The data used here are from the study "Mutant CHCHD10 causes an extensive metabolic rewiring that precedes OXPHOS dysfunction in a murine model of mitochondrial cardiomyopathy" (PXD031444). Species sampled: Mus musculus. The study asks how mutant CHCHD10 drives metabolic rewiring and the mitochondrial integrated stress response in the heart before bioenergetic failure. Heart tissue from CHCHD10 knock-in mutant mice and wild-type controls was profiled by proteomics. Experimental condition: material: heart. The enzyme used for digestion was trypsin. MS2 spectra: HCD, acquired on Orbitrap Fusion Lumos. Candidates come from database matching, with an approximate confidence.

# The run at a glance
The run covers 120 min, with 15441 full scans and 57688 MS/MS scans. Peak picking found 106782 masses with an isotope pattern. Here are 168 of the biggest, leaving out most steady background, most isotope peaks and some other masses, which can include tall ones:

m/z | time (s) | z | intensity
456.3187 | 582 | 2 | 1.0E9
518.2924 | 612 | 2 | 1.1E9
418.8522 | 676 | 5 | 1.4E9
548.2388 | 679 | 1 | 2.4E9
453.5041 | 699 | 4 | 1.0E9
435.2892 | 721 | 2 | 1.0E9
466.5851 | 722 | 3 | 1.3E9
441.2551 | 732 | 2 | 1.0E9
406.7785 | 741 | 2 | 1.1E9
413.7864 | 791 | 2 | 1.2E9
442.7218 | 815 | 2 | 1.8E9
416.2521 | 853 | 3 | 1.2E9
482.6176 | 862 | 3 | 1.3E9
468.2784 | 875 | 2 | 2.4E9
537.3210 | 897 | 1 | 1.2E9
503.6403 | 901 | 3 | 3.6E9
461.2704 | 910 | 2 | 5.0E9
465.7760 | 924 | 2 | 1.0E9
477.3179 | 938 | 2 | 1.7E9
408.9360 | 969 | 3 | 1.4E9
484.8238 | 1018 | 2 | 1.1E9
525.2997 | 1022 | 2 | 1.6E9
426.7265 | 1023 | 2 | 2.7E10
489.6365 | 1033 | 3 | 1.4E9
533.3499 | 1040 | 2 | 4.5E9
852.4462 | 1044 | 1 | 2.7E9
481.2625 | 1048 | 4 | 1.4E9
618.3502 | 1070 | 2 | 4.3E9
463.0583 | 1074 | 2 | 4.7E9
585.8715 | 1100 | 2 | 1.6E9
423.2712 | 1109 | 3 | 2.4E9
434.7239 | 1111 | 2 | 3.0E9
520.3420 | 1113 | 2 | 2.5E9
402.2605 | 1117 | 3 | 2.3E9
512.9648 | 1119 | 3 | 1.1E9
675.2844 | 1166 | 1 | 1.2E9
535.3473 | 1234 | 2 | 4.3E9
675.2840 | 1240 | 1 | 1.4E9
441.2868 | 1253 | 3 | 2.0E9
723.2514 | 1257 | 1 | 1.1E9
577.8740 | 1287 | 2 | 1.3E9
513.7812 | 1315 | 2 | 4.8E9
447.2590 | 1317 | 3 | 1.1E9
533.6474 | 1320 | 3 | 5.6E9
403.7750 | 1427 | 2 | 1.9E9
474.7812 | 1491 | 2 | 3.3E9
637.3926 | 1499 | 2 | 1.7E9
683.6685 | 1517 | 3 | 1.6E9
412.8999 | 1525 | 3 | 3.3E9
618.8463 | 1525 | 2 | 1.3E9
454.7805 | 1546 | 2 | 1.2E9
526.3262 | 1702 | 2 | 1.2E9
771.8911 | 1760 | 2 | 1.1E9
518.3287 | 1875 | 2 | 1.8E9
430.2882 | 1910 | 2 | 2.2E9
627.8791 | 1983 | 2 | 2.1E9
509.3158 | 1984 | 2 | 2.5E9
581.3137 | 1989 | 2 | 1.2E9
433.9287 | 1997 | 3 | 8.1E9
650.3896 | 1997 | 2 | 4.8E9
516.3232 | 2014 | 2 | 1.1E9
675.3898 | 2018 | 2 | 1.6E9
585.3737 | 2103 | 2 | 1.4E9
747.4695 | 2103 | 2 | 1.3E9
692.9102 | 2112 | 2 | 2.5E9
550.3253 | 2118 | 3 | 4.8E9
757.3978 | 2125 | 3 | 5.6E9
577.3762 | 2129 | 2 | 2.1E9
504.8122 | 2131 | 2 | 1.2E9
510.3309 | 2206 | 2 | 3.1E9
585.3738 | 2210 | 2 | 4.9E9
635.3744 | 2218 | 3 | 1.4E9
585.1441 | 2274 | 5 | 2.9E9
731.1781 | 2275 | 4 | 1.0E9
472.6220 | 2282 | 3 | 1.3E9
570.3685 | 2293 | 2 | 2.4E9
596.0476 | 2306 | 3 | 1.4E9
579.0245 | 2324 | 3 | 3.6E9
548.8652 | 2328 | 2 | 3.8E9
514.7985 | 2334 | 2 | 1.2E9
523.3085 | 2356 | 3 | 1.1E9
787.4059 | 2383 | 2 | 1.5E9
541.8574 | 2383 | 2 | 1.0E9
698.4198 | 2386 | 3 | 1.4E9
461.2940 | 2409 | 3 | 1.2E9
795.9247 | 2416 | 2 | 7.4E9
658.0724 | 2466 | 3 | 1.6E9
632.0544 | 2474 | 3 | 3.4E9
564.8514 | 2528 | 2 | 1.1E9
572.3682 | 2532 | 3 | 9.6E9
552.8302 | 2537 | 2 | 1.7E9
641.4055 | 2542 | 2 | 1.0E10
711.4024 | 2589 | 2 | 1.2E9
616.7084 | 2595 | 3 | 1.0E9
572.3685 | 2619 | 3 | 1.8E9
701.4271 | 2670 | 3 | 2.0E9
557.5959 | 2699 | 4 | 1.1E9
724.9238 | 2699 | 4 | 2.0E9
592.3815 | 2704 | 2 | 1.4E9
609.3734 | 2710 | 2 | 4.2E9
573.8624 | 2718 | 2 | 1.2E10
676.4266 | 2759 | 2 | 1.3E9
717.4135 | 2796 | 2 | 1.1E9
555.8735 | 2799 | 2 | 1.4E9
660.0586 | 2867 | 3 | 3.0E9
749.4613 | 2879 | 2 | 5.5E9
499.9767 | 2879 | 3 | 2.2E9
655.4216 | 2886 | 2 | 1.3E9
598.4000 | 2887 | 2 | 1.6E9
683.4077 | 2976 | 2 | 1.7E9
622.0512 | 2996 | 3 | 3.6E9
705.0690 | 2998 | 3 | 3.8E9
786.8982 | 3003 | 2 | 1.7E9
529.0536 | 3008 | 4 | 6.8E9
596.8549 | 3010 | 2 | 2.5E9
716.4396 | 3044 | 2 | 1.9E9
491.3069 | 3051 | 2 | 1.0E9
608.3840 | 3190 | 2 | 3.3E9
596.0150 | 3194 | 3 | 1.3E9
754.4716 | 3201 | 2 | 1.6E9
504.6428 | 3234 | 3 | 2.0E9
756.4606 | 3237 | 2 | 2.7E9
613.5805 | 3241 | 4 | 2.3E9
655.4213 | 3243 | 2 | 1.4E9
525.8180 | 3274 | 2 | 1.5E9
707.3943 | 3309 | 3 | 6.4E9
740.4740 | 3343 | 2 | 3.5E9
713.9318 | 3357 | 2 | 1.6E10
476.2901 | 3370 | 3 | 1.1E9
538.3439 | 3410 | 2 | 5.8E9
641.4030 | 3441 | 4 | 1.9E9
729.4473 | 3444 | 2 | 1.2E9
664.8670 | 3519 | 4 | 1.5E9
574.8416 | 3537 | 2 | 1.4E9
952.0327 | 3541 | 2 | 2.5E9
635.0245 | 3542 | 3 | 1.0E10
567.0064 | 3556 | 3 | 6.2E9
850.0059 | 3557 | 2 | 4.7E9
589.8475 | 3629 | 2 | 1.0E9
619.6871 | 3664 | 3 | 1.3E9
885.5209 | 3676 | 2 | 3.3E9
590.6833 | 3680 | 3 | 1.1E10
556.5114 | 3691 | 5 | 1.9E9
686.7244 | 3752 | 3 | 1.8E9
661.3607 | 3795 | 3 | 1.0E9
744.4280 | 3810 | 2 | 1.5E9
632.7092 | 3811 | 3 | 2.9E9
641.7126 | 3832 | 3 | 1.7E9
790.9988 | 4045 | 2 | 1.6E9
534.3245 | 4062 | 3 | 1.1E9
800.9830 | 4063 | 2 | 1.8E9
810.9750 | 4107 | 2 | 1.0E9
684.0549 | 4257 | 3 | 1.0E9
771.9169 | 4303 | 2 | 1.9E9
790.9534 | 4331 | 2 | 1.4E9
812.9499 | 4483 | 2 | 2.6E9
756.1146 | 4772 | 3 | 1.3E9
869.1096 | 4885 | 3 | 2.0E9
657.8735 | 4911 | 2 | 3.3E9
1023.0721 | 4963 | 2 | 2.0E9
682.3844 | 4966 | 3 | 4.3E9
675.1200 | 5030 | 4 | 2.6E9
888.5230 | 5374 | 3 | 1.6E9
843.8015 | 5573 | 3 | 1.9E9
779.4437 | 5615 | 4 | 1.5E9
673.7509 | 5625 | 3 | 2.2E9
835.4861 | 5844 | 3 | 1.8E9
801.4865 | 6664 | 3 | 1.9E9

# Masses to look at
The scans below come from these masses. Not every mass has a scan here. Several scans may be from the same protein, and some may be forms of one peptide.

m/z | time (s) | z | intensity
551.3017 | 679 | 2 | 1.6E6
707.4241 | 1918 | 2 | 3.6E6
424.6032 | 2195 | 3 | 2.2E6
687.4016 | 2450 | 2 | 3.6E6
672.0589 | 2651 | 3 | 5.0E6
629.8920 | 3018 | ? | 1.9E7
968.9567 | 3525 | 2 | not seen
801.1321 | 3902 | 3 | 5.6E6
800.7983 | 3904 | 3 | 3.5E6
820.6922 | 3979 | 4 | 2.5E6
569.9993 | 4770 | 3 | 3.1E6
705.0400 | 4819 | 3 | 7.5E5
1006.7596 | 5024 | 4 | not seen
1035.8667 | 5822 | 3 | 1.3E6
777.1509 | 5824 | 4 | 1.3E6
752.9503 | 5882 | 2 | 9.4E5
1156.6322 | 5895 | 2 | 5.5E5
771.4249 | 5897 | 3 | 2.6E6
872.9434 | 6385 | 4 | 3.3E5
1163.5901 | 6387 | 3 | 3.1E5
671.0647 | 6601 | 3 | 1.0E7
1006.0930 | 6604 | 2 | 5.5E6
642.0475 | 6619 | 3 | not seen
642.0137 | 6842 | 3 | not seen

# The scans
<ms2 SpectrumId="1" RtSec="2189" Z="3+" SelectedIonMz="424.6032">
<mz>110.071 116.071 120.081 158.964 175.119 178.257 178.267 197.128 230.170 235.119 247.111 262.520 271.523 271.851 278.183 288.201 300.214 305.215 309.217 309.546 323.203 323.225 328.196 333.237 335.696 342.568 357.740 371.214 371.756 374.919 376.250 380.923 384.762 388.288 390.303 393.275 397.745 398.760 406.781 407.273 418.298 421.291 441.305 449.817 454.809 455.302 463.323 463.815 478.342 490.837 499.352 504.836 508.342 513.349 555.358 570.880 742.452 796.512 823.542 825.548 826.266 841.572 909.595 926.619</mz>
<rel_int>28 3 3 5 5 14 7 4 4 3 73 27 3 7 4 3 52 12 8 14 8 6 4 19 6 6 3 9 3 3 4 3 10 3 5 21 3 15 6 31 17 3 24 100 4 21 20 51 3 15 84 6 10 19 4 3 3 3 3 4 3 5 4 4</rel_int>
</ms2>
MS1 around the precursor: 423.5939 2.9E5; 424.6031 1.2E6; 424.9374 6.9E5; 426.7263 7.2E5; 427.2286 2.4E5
Assignment: [+304.2071]-RRPVIVPM - 0.98
From: Serine protease inhibitor A3N (Serpina3n, Q91WP6)
Ions assigned: {"y2": 247.111, "intact tag": 305.215, "b3^2+": 357.740, "b4-NH3^2+": 398.760, "b4^2+": 407.273, "b5-H2O^2+": 454.809, "b5-NH3^2+": 455.302, "b5^2+": 463.815, "b6-NH3^2+": 504.836, "b6^2+": 513.349, "b4-NH3": 796.512, "b5-NH3": 909.595, "b5": 926.619}

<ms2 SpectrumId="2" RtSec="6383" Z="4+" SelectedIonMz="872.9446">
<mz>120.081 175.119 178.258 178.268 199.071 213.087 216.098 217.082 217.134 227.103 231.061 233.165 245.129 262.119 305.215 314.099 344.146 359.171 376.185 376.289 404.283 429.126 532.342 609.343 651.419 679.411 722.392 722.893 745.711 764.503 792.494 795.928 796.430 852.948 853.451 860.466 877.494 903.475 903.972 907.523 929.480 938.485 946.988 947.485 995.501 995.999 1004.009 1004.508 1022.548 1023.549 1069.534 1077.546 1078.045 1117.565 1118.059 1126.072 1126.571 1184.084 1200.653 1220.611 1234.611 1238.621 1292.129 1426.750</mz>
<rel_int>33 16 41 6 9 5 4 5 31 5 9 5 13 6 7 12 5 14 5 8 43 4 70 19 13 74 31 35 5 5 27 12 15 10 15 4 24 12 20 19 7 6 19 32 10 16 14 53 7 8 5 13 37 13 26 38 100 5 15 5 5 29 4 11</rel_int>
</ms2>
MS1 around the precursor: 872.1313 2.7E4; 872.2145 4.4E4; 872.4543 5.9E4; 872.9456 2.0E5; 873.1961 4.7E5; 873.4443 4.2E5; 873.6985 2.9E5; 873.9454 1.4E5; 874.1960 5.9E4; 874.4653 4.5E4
Assignment: [+304.2071]-VQFLDDTDPFNSTNFPEPSRPPLFTFR - 0.99
From: FH1/FH2 domain-containing protein 3 (Fhod3, Q76LL6)
Ions assigned: {"imm F": 120.081, "y1": 175.119, "internal DT-H2O": 199.071, "internal DP": 213.087, "internal TN": 216.098, "internal DT": 217.082, "internal PF-CO": 217.134, "internal PE": 227.103, "internal DD": 231.061, "internal PF": 245.129, "internal FN": 262.119, "intact tag": 305.215, "internal LDD": 344.146, "internal PFN": 359.171, "internal FLD": 376.185, "a1": 376.289, "b1": 404.283, "b2": 532.342, "y10^2+": 609.343, "a3": 651.419, "b3": 679.411, "y12^2+": 722.392, "y12^2+ 13C": 722.893, "a4": 764.503, "b4": 792.494, "y13^2+": 795.928, "y13^2+ 13C": 796.430, "y14^2+": 852.948, "y14^2+ 13C": 853.451, "y7-NH3": 860.466, "y7": 877.494, "y15^2+": 903.475, "y15^2+ 13C": 903.972, "b5": 907.523, "y16^2+": 946.988, "y16^2+ 13C": 947.485, "y17-NH3^2+": 995.501, "y17-NH3^2+ 13C": 995.999, "y17^2+": 1004.009, "b6": 1022.548, "b6 13C": 1023.549, "y18^2+": 1077.546, "y19-NH3^2+": 1117.565, "y19-NH3^2+ 13C": 1118.059, "y19^2+": 1126.072, "y19^2+ 13C": 1126.571, "y10-NH3": 1200.653, "b8-H2O": 1220.611, "b8": 1238.621, "y12-NH3": 1426.750}

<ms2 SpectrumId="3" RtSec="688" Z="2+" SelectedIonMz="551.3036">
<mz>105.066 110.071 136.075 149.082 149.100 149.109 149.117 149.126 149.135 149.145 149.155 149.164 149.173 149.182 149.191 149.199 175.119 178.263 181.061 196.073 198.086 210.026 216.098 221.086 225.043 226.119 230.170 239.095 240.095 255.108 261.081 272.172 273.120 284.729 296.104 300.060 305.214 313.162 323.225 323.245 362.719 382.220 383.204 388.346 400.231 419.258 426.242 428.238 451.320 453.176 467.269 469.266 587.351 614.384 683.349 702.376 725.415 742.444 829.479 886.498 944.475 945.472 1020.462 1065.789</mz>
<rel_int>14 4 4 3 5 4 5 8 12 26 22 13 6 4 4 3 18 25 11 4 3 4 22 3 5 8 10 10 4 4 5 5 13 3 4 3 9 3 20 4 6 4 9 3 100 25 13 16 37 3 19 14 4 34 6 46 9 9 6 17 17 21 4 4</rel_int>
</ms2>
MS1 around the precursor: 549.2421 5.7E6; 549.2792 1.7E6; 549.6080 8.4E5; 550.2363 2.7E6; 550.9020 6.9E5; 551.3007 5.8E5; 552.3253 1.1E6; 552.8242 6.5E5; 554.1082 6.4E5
Assignment: [+304.2071]-NPADPQR - 0.65
From: EGF-containing fibulin-like extracellular matrix protein 1 (Efemp1, Q8BPB5), if the peptide is right
Ions assigned: {"y1": 175.119, "intact tag": 305.214, "y3-H2O": 382.220, "y3-NH3": 383.204, "y3": 400.231, "b1": 419.258, "b3": 587.351, "y6": 683.349, "b4": 702.376}

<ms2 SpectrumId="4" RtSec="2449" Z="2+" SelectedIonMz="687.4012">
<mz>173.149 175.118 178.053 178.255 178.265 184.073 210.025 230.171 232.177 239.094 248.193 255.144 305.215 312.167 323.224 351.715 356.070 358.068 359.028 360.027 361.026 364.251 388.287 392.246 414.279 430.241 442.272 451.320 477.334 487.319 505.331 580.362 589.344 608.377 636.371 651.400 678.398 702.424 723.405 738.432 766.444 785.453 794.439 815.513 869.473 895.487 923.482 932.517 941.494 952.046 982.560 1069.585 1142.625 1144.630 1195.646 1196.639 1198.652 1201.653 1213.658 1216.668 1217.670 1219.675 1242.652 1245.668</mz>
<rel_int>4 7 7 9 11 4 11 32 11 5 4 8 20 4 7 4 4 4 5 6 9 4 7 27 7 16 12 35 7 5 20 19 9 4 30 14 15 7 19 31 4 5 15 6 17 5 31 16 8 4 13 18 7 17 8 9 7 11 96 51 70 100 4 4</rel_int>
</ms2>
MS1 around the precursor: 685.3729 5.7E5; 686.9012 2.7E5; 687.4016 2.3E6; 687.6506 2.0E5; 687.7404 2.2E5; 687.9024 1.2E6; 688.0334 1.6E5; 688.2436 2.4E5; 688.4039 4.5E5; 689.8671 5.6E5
Assignment: [+304.2071]-SLMSAEK[+304.2071] - 0.99
From: Solute carrier family 12 member 7 (Slc12a7, Q9WVL3)
Ions assigned: {"intact tag": 305.215, "a1": 364.251, "b1": 392.246, "y1": 451.320, "a2": 477.334, "b2-H2O": 487.319, "b2": 505.331, "y2": 580.362, "a3": 608.377, "b3": 636.371, "y3": 651.400, "precursor-H2O^2+": 678.398, "b4": 723.405, "y4": 738.432, "a5": 766.444, "b5": 794.439, "y5": 869.473, "a6": 895.487, "b6": 923.482, "y6": 982.560}

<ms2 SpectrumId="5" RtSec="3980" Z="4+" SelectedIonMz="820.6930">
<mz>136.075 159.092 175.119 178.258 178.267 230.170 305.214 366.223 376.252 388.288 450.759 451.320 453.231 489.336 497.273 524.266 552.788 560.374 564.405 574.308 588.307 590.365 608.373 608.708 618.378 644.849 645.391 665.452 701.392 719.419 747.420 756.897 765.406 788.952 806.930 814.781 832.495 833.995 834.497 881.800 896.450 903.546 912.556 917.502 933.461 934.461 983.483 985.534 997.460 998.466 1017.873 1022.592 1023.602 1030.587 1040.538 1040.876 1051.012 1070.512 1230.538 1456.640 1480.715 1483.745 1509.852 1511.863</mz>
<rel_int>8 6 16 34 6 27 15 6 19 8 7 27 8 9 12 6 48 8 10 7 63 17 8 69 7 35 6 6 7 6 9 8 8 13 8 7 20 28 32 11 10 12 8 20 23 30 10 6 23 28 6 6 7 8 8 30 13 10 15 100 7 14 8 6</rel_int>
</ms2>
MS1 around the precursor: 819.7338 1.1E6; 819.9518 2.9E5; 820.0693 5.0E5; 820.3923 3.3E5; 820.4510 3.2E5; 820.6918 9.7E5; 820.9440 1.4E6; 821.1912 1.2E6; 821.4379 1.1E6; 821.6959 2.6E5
Assignment: [+304.2071]-ALEEK[+304.2071]PK[+304.2071]DPEC[+57.0215]SSGMAIAMFR - 0.99
From: Interferon-induced protein with tetratricopeptide repeats 3 (Ifit3, Q64345)
Ions assigned: {"y1": 175.119, "intact tag": 305.214, "b1": 376.252, "y3": 453.231, "b2": 489.336, "y4": 524.266, "b5^2+": 590.365, "b8^3+": 608.708, "b3": 618.378, "internal PK[+304.2071]D": 645.391, "b4": 747.420, "b16^3+": 881.800, "y8": 896.450, "b8-H2O^2+": 903.546, "b8^2+": 912.556, "y9": 983.483, "y16^2+": 1051.012, "y10": 1070.512, "y11": 1230.538, "y13": 1456.640}

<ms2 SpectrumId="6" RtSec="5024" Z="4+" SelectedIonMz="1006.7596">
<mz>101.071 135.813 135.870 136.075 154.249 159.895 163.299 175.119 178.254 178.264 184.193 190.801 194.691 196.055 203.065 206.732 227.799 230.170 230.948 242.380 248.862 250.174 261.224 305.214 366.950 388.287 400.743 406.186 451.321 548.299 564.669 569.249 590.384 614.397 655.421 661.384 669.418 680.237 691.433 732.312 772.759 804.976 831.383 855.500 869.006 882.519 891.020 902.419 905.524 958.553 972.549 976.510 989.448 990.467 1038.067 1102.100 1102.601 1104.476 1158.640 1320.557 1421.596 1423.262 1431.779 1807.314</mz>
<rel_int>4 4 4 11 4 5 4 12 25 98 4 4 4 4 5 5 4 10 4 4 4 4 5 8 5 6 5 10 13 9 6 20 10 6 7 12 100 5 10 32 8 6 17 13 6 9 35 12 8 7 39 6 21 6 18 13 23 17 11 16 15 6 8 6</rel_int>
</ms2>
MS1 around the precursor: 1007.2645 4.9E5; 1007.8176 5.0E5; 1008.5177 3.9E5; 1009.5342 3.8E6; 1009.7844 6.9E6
Assignment: [+304.2071]-ATLTVDK[+304.2071]PSSTAYMQLSSLTSEDSAVYYC[+57.0215]AR - 0.99
From: Ig heavy chain V region 1-72 (Ighv1-72, P06328) (or a close relative)
Ions assigned: {"imm Q": 101.071, "imm Y": 136.075, "y1": 175.119, "internal DS": 203.065, "intact tag": 305.214, "y3": 406.186, "y4": 569.249, "b3": 590.384, "b7^2+": 669.418, "b4": 691.433, "y5": 732.312, "b10^2+": 804.976, "y6": 831.383, "b11^2+": 855.500, "b12^2+": 891.020, "y7": 902.419, "b6": 905.524, "b13^2+": 972.549, "y8": 989.448, "b14^2+": 1038.067, "b15^2+": 1102.100, "b15^2+ 13C": 1102.601, "y9": 1104.476, "b16^2+": 1158.640, "y11": 1320.557, "y12": 1421.596}

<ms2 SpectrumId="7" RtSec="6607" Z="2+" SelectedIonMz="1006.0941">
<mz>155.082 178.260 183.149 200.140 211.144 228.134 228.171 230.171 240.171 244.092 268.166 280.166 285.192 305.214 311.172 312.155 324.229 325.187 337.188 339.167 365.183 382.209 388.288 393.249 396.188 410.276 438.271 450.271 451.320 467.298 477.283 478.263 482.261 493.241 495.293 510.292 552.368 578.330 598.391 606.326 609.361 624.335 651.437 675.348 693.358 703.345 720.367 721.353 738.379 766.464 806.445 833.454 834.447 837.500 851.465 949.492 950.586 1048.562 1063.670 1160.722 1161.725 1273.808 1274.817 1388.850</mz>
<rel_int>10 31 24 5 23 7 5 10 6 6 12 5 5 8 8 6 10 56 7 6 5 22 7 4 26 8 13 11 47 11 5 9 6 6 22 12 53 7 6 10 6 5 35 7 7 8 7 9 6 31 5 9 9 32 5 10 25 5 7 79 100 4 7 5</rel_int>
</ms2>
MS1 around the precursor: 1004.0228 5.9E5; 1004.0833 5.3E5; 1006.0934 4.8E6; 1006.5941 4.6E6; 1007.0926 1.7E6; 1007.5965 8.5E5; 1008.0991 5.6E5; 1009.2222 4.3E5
Assignment: EGGLGPLNIPLLADVTK[+304.2071] - 0.99
From: Peroxiredoxin-2 (Prdx2, Q61171)
Ions assigned: {"internal GP": 155.082, "internal PL-CO": 183.149, "internal LN-CO": 200.140, "internal PL": 211.144, "internal LN": 228.134, "b3": 244.092, "internal LGP": 268.166, "intact tag": 305.214, "internal IPL": 324.229, "internal PLN": 325.187, "b4-H2O": 339.167, "internal GPLN": 382.209, "b5-H2O": 396.188, "internal PLNI": 438.271, "y1": 451.320, "b6-H2O": 493.241, "internal PLLAD": 510.292, "y2": 552.368, "b7-H2O": 606.326, "internal PLLADV": 609.361, "b7": 624.335, "y3": 651.437, "b8-H2O": 720.367, "b8-NH3": 721.353, "b8": 738.379, "y4": 766.464, "b9-H2O": 833.454, "y5": 837.500, "b9": 851.465, "y6": 950.586, "y7": 1063.670, "y8": 1160.722, "y8 13C": 1161.725, "y9": 1273.808}

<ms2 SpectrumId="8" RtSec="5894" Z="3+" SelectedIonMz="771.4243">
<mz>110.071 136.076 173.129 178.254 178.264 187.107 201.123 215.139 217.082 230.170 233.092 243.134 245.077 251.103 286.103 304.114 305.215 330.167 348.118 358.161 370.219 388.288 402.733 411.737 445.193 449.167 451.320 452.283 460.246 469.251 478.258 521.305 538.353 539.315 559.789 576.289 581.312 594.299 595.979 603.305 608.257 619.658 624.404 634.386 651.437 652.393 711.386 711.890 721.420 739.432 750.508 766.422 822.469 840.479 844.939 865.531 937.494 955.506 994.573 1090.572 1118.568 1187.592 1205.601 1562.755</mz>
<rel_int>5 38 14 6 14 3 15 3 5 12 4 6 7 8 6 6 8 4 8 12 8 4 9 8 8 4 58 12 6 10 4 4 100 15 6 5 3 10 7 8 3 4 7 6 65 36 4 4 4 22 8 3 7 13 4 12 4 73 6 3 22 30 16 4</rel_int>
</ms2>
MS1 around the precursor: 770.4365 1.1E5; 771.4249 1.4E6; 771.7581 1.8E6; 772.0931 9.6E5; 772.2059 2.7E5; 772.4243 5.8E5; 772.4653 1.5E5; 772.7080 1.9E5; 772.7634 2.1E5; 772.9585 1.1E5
Assignment: [+304.2071]-FSISTDYSLEDVLSK[+304.2071] - 0.99
From: Serine protease inhibitor A3N (Serpina3n, Q91WP6)
Ions assigned: {"imm Y": 136.076, "internal SI-CO": 173.129, "internal SI": 201.123, "internal LE-CO": 215.139, "internal TD": 217.082, "internal YS-H2O": 233.092, "internal LE": 243.134, "internal ED": 245.077, "internal YS": 251.103, "internal STD-H2O": 286.103, "internal STD": 304.114, "intact tag": 305.215, "internal SLE": 330.167, "internal LED": 358.161, "internal SLED": 445.193, "y1": 451.320, "b1": 452.283, "b2-H2O": 521.305, "y2": 538.353, "b2": 539.315, "a3": 624.404, "b3-H2O": 634.386, "y3": 651.437, "b3": 652.393, "b4-H2O": 721.420, "b4": 739.432, "y4": 750.508, "b5-H2O": 822.469, "b5": 840.479, "y5": 865.531, "b6-H2O": 937.494, "b6": 955.506, "y6": 994.573, "a7": 1090.572, "b7": 1118.568, "b8-H2O": 1187.592, "b8": 1205.601, "b11": 1562.755}

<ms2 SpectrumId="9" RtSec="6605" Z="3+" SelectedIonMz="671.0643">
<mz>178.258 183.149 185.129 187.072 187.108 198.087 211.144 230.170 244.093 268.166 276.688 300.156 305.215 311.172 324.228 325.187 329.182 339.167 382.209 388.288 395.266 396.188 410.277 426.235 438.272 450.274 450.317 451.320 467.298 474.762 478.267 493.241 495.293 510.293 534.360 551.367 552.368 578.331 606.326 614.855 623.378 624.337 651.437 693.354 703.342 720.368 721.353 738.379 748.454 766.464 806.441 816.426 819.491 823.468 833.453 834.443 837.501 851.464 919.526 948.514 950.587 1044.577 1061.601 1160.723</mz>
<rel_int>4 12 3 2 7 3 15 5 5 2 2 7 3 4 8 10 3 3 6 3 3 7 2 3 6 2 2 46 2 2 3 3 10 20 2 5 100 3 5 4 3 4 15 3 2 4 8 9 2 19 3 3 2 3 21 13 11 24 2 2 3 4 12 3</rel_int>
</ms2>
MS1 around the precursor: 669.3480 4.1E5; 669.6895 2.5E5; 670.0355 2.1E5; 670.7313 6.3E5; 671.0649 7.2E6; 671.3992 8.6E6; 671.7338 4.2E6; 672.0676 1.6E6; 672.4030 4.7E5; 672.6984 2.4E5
Same neutral mass as scan 7, in a different charge state and at about the same time. Recurring here: that scan's b9, y1, y2, y3, y4, y5, y6 and y8.
Assignment: EGGLGPLNIPLLADVTK[+304.2071] - 0.99
From: Peroxiredoxin-2 (Prdx2, Q61171)
Ions assigned: {"internal PL-CO": 183.149, "internal LA": 185.129, "b2": 187.072, "internal PL": 211.144, "b3": 244.093, "internal LGP": 268.166, "y2^2+": 276.688, "internal LAD": 300.156, "intact tag": 305.215, "internal IPL": 324.228, "internal PLN": 325.187, "b4-H2O": 339.167, "internal GPLN": 382.209, "internal PLLA": 395.266, "b5-H2O": 396.188, "internal PLNI": 438.272, "y1": 451.320, "b6-H2O": 493.241, "internal PLLAD": 510.293, "y2-H2O": 534.360, "y2": 552.368, "b7-H2O": 606.326, "b7": 624.337, "y3": 651.437, "b8-H2O": 720.368, "b8-NH3": 721.353, "b8": 738.379, "y4-H2O": 748.454, "y4": 766.464, "y5-H2O": 819.491, "a9": 823.468, "b9-H2O": 833.453, "b9-NH3": 834.443, "y5": 837.501, "b9": 851.464, "b10": 948.514, "y6": 950.587, "b11-NH3": 1044.577, "b11": 1061.601, "y8": 1160.723}

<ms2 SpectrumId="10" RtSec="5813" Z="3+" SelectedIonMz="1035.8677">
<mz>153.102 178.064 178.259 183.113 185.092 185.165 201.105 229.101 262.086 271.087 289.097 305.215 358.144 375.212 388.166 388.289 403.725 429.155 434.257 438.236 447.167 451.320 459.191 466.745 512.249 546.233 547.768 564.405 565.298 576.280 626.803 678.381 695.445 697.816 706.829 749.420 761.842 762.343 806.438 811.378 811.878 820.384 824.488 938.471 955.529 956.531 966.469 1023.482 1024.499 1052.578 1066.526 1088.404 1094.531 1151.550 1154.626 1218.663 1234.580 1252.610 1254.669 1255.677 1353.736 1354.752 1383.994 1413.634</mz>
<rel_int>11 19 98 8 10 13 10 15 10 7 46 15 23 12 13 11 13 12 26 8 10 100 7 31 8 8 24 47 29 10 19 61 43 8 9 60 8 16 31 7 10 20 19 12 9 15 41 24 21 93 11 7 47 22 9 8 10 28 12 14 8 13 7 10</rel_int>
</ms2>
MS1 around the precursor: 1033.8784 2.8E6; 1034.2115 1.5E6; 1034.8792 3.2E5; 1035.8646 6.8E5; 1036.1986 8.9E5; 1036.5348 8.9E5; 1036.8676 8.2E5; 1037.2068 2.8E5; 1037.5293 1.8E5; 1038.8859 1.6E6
Assignment: [+304.2071]-EMLAGC[+57.0215]GAGTC[+57.0215]QVIVTTPMEMLK[+304.2071] - 0.99
From: Mitochondrial glutamate carrier 1 (Slc25a22, Q9D6M3)
Ions assigned: {"internal PM-CO": 201.105, "internal PM": 229.101, "internal TC[+57.0215]": 262.086, "internal C[+57.0215]Q": 289.097, "intact tag": 305.215, "internal PME": 358.144, "internal C[+57.0215]QV": 388.166, "b1": 434.257, "internal GTC[+57.0215]Q": 447.167, "y1": 451.320, "internal TPME": 459.191, "y2": 564.405, "b2": 565.298, "b3": 678.381, "y3": 695.445, "b4": 749.420, "b5": 806.438, "y4": 824.488, "a6": 938.471, "y5": 955.529, "b6": 966.469, "b7": 1023.482, "y6": 1052.578, "b8": 1094.531, "b9": 1151.550, "b10-H2O": 1234.580, "y8": 1254.669, "y8 13C": 1255.677, "y9": 1353.736}

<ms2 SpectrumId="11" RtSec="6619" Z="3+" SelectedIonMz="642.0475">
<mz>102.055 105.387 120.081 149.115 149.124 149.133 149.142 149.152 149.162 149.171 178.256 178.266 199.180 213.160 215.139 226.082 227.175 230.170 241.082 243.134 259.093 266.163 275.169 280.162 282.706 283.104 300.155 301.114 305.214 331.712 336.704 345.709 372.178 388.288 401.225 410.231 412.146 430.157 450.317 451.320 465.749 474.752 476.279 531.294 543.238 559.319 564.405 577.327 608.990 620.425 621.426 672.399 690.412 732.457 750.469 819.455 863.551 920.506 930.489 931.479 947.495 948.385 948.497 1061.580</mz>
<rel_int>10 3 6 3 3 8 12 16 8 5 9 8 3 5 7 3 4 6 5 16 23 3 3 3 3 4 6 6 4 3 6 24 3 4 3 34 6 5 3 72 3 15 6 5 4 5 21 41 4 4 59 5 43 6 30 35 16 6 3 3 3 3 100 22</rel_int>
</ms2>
Assignment: [+304.2071]-GNTLEEILEGLK[+304.2071] - 0.99
From: Serine protease inhibitor A3N (Serpina3n, Q91WP6) (or a close relative)
Ions assigned: {"imm E": 102.055, "internal IL-CO": 199.180, "internal TL": 215.139, "internal IL": 227.175, "internal EE-H2O": 241.082, "internal LE": 243.134, "internal EE": 259.093, "y2^2+": 282.706, "internal LEG": 300.155, "intact tag": 305.214, "internal LEE": 372.178, "y1": 451.320, "b2": 476.279, "b3-H2O": 559.319, "y2": 564.405, "b3": 577.327, "y3": 621.426, "b4-H2O": 672.399, "b4": 690.412, "y4-H2O": 732.457, "y4": 750.469, "b5": 819.455, "y5": 863.551, "a6": 920.506, "b6-H2O": 930.489, "b6-NH3": 931.479, "b6": 948.497, "b7": 1061.580}

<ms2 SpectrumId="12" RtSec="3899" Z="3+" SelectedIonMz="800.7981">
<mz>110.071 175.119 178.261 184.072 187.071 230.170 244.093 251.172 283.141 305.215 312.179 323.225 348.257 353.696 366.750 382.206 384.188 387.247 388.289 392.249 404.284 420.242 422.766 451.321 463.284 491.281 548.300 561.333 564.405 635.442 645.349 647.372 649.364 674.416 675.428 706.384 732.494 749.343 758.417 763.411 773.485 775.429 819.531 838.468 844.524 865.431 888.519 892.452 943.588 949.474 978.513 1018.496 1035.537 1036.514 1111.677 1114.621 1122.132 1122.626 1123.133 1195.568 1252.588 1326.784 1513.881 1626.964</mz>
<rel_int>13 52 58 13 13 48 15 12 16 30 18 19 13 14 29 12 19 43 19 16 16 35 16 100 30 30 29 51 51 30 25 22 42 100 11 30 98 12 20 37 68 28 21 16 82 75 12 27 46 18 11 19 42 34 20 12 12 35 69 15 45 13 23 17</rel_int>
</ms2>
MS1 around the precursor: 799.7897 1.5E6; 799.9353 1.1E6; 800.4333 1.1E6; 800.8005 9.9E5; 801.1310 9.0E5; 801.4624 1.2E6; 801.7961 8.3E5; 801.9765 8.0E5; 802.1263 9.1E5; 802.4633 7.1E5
Assignment: [+304.2071]-DQVQISTGSALFIEK[+304.2071]R - 0.90
From: Serine protease inhibitor A3N (Serpina3n, Q91WP6)
Ions assigned: {"y1": 175.119, "intact tag": 305.215, "a1": 392.249, "b1": 420.242, "b2": 548.300, "b3": 647.372, "b4": 775.429, "b5": 888.519}

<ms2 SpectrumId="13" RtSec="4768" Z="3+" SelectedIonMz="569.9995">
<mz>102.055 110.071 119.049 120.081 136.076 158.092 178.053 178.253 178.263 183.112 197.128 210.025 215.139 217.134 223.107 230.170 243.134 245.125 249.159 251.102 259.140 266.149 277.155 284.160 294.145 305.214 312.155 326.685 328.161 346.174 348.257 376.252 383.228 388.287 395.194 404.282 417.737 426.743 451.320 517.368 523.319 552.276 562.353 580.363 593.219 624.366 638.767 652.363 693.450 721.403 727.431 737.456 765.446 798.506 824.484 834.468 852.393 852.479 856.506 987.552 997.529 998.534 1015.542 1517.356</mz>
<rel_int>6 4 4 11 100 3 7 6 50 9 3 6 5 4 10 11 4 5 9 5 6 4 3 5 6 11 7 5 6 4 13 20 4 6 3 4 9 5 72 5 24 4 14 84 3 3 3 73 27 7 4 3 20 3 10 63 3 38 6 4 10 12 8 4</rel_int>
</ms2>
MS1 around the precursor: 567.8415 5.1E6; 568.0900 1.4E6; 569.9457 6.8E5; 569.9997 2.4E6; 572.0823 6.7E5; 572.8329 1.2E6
Assignment: [+304.2071]-AFELSYLEK[+304.2071] - 0.99
From: FH1/FH2 domain-containing protein 3 (Fhod3, Q76LL6)
Ions assigned: {"imm E": 102.055, "imm F": 120.081, "imm Y": 136.076, "internal EL-CO": 215.139, "internal SY-CO": 223.107, "internal EL": 243.134, "internal YL-CO": 249.159, "internal SY": 251.102, "internal YL": 277.155, "intact tag": 305.214, "a1": 348.257, "b1": 376.252, "y1": 451.320, "b2": 523.319, "y2-H2O": 562.353, "y2": 580.363, "a3": 624.366, "b3": 652.363, "y3": 693.450, "a4": 737.456, "b4": 765.446, "a5": 824.484, "b5-H2O": 834.468, "b5": 852.479, "y4": 856.506, "a6": 987.552, "b6-H2O": 997.529, "b6-H2O 13C": 998.534, "b6": 1015.542}

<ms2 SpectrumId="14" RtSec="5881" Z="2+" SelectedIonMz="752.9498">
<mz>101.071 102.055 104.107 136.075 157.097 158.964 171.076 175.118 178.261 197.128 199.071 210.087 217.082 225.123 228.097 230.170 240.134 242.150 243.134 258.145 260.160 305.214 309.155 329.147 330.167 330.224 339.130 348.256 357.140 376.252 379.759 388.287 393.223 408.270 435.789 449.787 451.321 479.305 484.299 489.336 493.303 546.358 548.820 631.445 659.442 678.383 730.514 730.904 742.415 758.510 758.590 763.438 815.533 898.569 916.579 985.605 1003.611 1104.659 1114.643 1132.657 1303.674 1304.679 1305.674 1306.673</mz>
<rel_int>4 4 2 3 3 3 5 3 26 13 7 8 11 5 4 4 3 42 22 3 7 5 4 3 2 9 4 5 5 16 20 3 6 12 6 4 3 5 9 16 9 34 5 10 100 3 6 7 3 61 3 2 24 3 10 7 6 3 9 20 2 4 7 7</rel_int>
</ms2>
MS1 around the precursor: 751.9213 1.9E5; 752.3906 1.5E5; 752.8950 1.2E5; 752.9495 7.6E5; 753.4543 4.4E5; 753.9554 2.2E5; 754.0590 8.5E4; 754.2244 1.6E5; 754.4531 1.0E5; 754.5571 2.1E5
Assignment: [+304.2071]-ALGLVGTSELQL - 0.99
From: FH1/FH2 domain-containing protein 3 (Fhod3, Q76LL6)
Ions assigned: {"imm Q": 101.071, "imm E": 102.055, "internal VG": 157.097, "internal SE-H2O": 199.071, "internal SE": 217.082, "internal VGT-H2O": 240.134, "y2-H2O": 242.150, "y2-NH3": 243.134, "internal VGT": 258.145, "y2": 260.160, "intact tag": 305.214, "internal SEL": 330.167, "a1": 348.256, "b1": 376.252, "b2": 489.336, "b3": 546.358, "a4": 631.445, "b4": 659.442, "a5": 730.514, "b5": 758.510, "b6": 815.533, "b7-H2O": 898.569, "b7": 916.579, "b8-H2O": 985.605, "b8": 1003.611, "a9": 1104.659, "b9-H2O": 1114.643, "b9": 1132.657}

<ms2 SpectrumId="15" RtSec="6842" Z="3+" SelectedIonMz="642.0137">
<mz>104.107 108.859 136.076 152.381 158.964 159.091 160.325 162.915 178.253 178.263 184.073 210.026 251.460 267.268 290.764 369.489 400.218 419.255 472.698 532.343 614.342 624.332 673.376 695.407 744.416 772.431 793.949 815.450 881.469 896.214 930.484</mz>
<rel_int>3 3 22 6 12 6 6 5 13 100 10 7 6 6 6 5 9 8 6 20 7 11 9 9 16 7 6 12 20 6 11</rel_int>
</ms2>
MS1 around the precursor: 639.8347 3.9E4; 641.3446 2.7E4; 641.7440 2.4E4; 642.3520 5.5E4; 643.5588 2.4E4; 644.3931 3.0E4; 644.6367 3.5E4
Assignment: [+304.2071]-NLYADIDAAWQALR - 0.99
From: Alpha/beta hydrolase domain-containing protein 17A (Abhd17a, Q99JW1) (or a close relative)
Ions assigned: {"imm Y": 136.076, "imm W": 159.091, "b1": 419.255, "b2": 532.343, "y5": 673.376, "b3": 695.407, "y6": 744.416, "y7": 815.450, "b5": 881.469, "y8": 930.484}

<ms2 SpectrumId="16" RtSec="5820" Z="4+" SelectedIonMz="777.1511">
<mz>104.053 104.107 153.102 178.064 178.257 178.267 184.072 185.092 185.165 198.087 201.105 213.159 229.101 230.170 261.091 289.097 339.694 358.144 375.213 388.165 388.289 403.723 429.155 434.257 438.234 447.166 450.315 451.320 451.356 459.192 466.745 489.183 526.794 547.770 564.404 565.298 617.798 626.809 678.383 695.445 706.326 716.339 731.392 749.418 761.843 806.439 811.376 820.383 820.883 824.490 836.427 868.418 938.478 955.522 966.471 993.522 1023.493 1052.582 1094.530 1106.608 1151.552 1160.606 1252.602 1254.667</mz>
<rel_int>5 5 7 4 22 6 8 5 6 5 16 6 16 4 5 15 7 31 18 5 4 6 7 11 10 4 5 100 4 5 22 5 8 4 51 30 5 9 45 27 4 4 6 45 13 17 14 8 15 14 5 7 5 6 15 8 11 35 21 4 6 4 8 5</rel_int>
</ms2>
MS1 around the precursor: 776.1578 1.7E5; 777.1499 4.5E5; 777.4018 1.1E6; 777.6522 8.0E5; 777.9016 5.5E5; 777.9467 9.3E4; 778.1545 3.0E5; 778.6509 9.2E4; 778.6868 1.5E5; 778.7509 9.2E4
Same neutral mass as scan 10, in a different charge state and at about the same time. Shared peaks include that scan's b9, y1, y2, y3, y4, y5, y6 and y8.
Assignment: [+304.2071]-EMLAGC[+57.0215]GAGTC[+57.0215]QVIVTTPMEMLK[+304.2071] - 0.99
From: Mitochondrial glutamate carrier 1 (Slc25a22, Q9D6M3)
Ions assigned: {"imm M": 104.053, "internal VI-CO": 185.165, "internal PM-CO": 201.105, "internal VI": 213.159, "internal PM": 229.101, "internal ME": 261.091, "internal C[+57.0215]Q": 289.097, "internal PME": 358.144, "internal C[+57.0215]QV": 388.165, "b1": 434.257, "internal GTC[+57.0215]Q": 447.166, "y1": 451.320, "internal TPME": 459.192, "internal PMEM": 489.183, "y6^2+": 526.794, "y2": 564.404, "b2": 565.298, "b3": 678.383, "y3": 695.445, "b4": 749.418, "b5": 806.439, "y4": 824.490, "a6": 938.478, "y5": 955.522, "b6": 966.471, "b7": 1023.493, "y6": 1052.582, "b8": 1094.530, "b9": 1151.552, "b10": 1252.602, "y8": 1254.667}

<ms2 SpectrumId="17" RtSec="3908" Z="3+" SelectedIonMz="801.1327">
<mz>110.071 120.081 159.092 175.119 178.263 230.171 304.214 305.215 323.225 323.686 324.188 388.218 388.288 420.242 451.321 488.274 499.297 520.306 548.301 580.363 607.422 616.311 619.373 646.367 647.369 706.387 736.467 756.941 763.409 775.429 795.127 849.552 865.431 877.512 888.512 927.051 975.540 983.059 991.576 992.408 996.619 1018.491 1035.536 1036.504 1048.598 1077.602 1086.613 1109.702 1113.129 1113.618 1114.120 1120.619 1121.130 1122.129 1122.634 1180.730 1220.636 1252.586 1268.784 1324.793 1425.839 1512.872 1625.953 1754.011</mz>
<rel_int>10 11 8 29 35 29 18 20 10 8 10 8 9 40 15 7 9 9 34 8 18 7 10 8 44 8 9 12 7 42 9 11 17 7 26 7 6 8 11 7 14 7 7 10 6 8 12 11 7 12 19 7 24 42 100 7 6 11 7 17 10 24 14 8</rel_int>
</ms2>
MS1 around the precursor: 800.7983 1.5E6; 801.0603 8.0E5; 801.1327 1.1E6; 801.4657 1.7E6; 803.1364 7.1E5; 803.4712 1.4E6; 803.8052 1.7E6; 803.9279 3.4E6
Assignment: [+304.2071]-DQVQISTGSALFIEK[+304.2071]R via the M+1 peak - 0.99
From: Serine protease inhibitor A3N (Serpina3n, Q91WP6)
Ions assigned: {"imm F": 120.081, "y1": 175.119, "y2^2+": 304.214, "intact tag": 305.215, "b1": 420.242, "a2": 520.306, "b2": 548.301, "y2": 607.422, "a3": 619.373, "b3": 647.369, "y3": 736.467, "y11^2+": 756.941, "b4": 775.429, "precursor-NH3^3+": 795.127, "y4": 849.552, "y13^2+": 877.512, "b5": 888.512, "y14^2+": 927.051, "b6": 975.540, "y5": 996.619, "y6": 1109.702, "y7": 1180.730, "b9": 1220.636, "y9": 1324.793, "y10": 1425.839, "y11": 1512.872, "y12": 1625.953, "y13": 1754.011}

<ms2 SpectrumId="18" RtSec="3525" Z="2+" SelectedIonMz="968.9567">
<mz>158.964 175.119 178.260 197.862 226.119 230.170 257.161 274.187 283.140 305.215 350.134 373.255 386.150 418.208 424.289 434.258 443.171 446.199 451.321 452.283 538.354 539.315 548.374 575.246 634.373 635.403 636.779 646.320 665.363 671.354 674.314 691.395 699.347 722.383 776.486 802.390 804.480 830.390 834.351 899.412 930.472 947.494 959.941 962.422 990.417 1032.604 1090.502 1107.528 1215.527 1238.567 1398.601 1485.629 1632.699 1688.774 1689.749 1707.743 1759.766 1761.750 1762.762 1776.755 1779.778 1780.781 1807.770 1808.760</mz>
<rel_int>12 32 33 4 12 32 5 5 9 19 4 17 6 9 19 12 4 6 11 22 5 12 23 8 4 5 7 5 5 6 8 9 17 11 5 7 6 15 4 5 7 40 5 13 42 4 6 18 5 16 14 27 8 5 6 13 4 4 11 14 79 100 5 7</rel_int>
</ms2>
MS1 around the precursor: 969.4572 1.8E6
Assignment: [+304.2071]-FSC[+57.0215]MC[+57.0215]PQGYEVVR - 0.99
From: EGF-containing fibulin-like extracellular matrix protein 1 (Efemp1, Q8BPB5)
Ions assigned: {"y1": 175.119, "internal PQ": 226.119, "y2-NH3": 257.161, "y2": 274.187, "internal PQG": 283.140, "intact tag": 305.215, "internal GYE": 350.134, "y3": 373.255, "internal C[+57.0215]PQ": 386.150, "a1": 424.289, "internal C[+57.0215]PQG": 443.171, "b1": 452.283, "b2": 539.315, "internal PQGYE": 575.246, "y5": 665.363, "a3": 671.354, "internal PQGYEV": 674.314, "b3": 699.347, "y6": 722.383, "a4": 802.390, "b4": 830.390, "y8-NH3": 930.472, "y8": 947.494, "a5": 962.422, "b5": 990.417, "y9-NH3": 1090.502, "y9": 1107.528, "b7": 1215.527, "y10": 1238.567, "y11": 1398.601, "y12": 1485.629}

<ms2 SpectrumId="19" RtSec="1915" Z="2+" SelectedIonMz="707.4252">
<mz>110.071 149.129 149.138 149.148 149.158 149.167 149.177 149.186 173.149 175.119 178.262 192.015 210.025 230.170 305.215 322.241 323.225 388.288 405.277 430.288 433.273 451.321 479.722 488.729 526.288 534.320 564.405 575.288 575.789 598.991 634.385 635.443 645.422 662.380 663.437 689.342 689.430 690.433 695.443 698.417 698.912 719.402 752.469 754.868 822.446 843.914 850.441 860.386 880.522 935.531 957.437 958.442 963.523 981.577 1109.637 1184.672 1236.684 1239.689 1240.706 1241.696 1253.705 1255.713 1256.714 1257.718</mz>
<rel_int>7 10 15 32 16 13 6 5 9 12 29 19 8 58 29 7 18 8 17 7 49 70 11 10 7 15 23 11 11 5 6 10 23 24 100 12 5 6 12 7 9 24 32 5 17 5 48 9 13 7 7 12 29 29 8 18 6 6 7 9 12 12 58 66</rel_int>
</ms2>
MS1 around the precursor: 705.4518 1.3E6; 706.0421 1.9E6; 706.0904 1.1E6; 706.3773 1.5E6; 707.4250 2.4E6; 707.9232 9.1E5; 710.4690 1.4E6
Assignment: [+304.2071]-QTQGMIK[+304.2071] - 0.99
From: Serine protease inhibitor A3N (Serpina3n, Q91WP6) (or a close relative)
Ions assigned: {"intact tag": 305.215, "a1": 405.277, "b1": 433.273, "y1": 451.321, "b2": 534.320, "y2": 564.405, "a3": 634.385, "b3": 662.380, "y3": 695.443, "precursor-H2O^2+": 698.417, "precursor-NH3^2+": 698.912, "b4": 719.402, "y4": 752.469, "a5": 822.446, "b5": 850.441, "y5": 880.522, "a6": 935.531, "b6": 963.523, "y6": 981.577}

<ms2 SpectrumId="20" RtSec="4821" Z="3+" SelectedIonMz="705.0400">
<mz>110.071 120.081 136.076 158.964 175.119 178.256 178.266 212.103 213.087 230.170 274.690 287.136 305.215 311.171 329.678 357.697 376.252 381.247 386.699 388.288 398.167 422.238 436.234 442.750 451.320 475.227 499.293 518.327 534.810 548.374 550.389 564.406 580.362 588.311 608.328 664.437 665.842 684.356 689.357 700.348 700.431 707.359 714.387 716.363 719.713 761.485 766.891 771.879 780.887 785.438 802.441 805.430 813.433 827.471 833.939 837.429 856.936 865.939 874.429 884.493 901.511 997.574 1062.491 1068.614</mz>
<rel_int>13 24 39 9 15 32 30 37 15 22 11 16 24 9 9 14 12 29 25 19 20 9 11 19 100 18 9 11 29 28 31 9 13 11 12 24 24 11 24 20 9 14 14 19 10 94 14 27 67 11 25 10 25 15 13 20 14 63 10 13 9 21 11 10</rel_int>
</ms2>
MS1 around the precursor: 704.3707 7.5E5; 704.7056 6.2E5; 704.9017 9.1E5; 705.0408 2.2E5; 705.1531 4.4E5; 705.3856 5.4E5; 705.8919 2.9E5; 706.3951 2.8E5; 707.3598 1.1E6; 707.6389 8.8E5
Assignment: [+304.2071]-TYC[+57.0215]FDAFPNIEK[+304.2071] - 0.90
From: Alpha/beta hydrolase domain-containing protein 17A (Abhd17a, Q99JW1)
Ions assigned: {"imm F": 120.081, "imm Y": 136.076, "intact tag": 305.215, "y1": 451.320, "y2": 580.362, "y9-NH3^2+": 684.356, "b6": 1062.491}

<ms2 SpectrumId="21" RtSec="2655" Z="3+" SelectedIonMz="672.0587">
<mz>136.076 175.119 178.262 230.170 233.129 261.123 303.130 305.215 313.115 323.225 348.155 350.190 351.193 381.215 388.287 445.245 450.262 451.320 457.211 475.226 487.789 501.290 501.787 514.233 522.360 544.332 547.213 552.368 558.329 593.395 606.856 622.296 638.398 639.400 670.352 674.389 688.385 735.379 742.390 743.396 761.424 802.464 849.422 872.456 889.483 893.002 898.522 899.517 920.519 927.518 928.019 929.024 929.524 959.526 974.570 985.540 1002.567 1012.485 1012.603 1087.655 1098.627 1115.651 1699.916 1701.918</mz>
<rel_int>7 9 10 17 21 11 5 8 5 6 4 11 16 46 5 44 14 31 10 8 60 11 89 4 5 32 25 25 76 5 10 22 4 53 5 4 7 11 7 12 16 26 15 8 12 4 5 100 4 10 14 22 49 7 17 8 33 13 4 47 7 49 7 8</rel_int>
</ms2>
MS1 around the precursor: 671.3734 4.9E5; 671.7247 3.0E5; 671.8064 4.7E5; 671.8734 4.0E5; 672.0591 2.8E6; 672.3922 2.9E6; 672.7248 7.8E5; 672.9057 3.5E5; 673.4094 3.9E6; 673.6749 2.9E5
Assignment: [+304.2071]-QRGDQLIPYSTK[+304.2071] - 0.95
From: Transmembrane protein 43 (Tmem43, Q9DBS1)
Ions assigned: {"imm Y": 136.076, "internal PY-CO": 233.129, "internal PY": 261.123, "intact tag": 305.215, "internal PYS": 348.155, "b4^2+": 381.215, "b5^2+": 445.245, "y5^2+": 450.262, "y1": 451.320, "b6^2+": 501.787, "y2": 552.368, "b7^2+": 558.329, "b8^2+": 606.856, "y3": 639.400, "b9^2+": 688.385, "b4": 761.424, "y4": 802.464, "b5-NH3": 872.456, "b5": 889.483, "y5": 899.517, "a6": 974.570, "b6-NH3": 985.540, "b6": 1002.567, "y6": 1012.603, "a7": 1087.655, "b7-NH3": 1098.627, "b7": 1115.651}

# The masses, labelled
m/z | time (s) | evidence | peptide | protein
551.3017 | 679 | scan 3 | [+304.2071]-NPADPQR (uncertain) | Efemp1, if the peptide is right
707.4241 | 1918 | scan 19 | [+304.2071]-QTQGMIK[+304.2071] | Serpina3n (or a close relative)
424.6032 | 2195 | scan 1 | [+304.2071]-RRPVIVPM | Serpina3n
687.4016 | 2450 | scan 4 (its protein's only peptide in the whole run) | [+304.2071]-SLMSAEK[+304.2071] | Slc12a7 (rests on one peptide)
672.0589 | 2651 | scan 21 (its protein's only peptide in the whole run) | [+304.2071]-QRGDQLIPYSTK[+304.2071] | Tmem43 (rests on one peptide)
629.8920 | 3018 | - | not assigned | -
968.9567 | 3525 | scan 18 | [+304.2071]-FSC[+57.0215]MC[+57.0215]PQGYEVVR | Efemp1
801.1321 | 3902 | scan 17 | [+304.2071]-DQVQISTGSALFIEK[+304.2071]R via the M+1 peak | Serpina3n
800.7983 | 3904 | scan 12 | [+304.2071]-DQVQISTGSALFIEK[+304.2071]R | Serpina3n
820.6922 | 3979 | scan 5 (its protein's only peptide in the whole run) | [+304.2071]-ALEEK[+304.2071]PK[+304.2071]DPEC[+57.0215]SSGMAIAMFR | Ifit3 (rests on one peptide)
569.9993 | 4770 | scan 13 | [+304.2071]-AFELSYLEK[+304.2071] | Fhod3
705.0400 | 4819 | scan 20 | [+304.2071]-TYC[+57.0215]FDAFPNIEK[+304.2071] | Abhd17a
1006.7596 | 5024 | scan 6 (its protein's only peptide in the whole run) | [+304.2071]-ATLTVDK[+304.2071]PSSTAYMQLSSLTSEDSAVYYC[+57.0215]AR | Ighv1-72 (or a close relative) (rests on one peptide)
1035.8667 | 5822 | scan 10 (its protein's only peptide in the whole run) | [+304.2071]-EMLAGC[+57.0215]GAGTC[+57.0215]QVIVTTPMEMLK[+304.2071] | Slc25a22 (rests on one peptide)
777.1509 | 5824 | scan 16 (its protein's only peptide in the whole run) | [+304.2071]-EMLAGC[+57.0215]GAGTC[+57.0215]QVIVTTPMEMLK[+304.2071] | Slc25a22 (rests on one peptide)
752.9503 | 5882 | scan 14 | [+304.2071]-ALGLVGTSELQL | Fhod3
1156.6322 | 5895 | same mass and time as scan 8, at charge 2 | [+304.2071]-FSISTDYSLEDVLSK[+304.2071] | Serpina3n
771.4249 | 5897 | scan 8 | [+304.2071]-FSISTDYSLEDVLSK[+304.2071] | Serpina3n
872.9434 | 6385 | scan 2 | [+304.2071]-VQFLDDTDPFNSTNFPEPSRPPLFTFR | Fhod3
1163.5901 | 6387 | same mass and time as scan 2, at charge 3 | [+304.2071]-VQFLDDTDPFNSTNFPEPSRPPLFTFR | Fhod3
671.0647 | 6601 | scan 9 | EGGLGPLNIPLLADVTK[+304.2071] | Prdx2
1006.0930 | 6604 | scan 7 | EGGLGPLNIPLLADVTK[+304.2071] | Prdx2
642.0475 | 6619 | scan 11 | [+304.2071]-GNTLEEILEGLK[+304.2071] | Serpina3n (or a close relative)
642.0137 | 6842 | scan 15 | [+304.2071]-NLYADIDAAWQALR | Abhd17a (or a close relative)

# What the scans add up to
- Scans 1, 8, 11, 12, 17 and 19: 5 peptides of Serine protease inhibitor A3N (Serpina3n, Q91WP6). These scans cover residues 91-102, 129-144, 185-191, 234-241 and 314-328 of its 418 residues. 2 of the peptides could also come from a close relative.
- Scans 2, 13 and 14: 3 peptides of FH1/FH2 domain-containing protein 3 (Fhod3, Q76LL6). These scans cover residues 8-34, 1260-1268 and 1567-1578 of its 1578 residues.
- Scans 15 and 20: 2 peptides of Alpha/beta hydrolase domain-containing protein 17A (Abhd17a, Q99JW1). These scans cover residues 161-174 and 228-239 of its 310 residues. 1 of the peptides could also come from a close relative.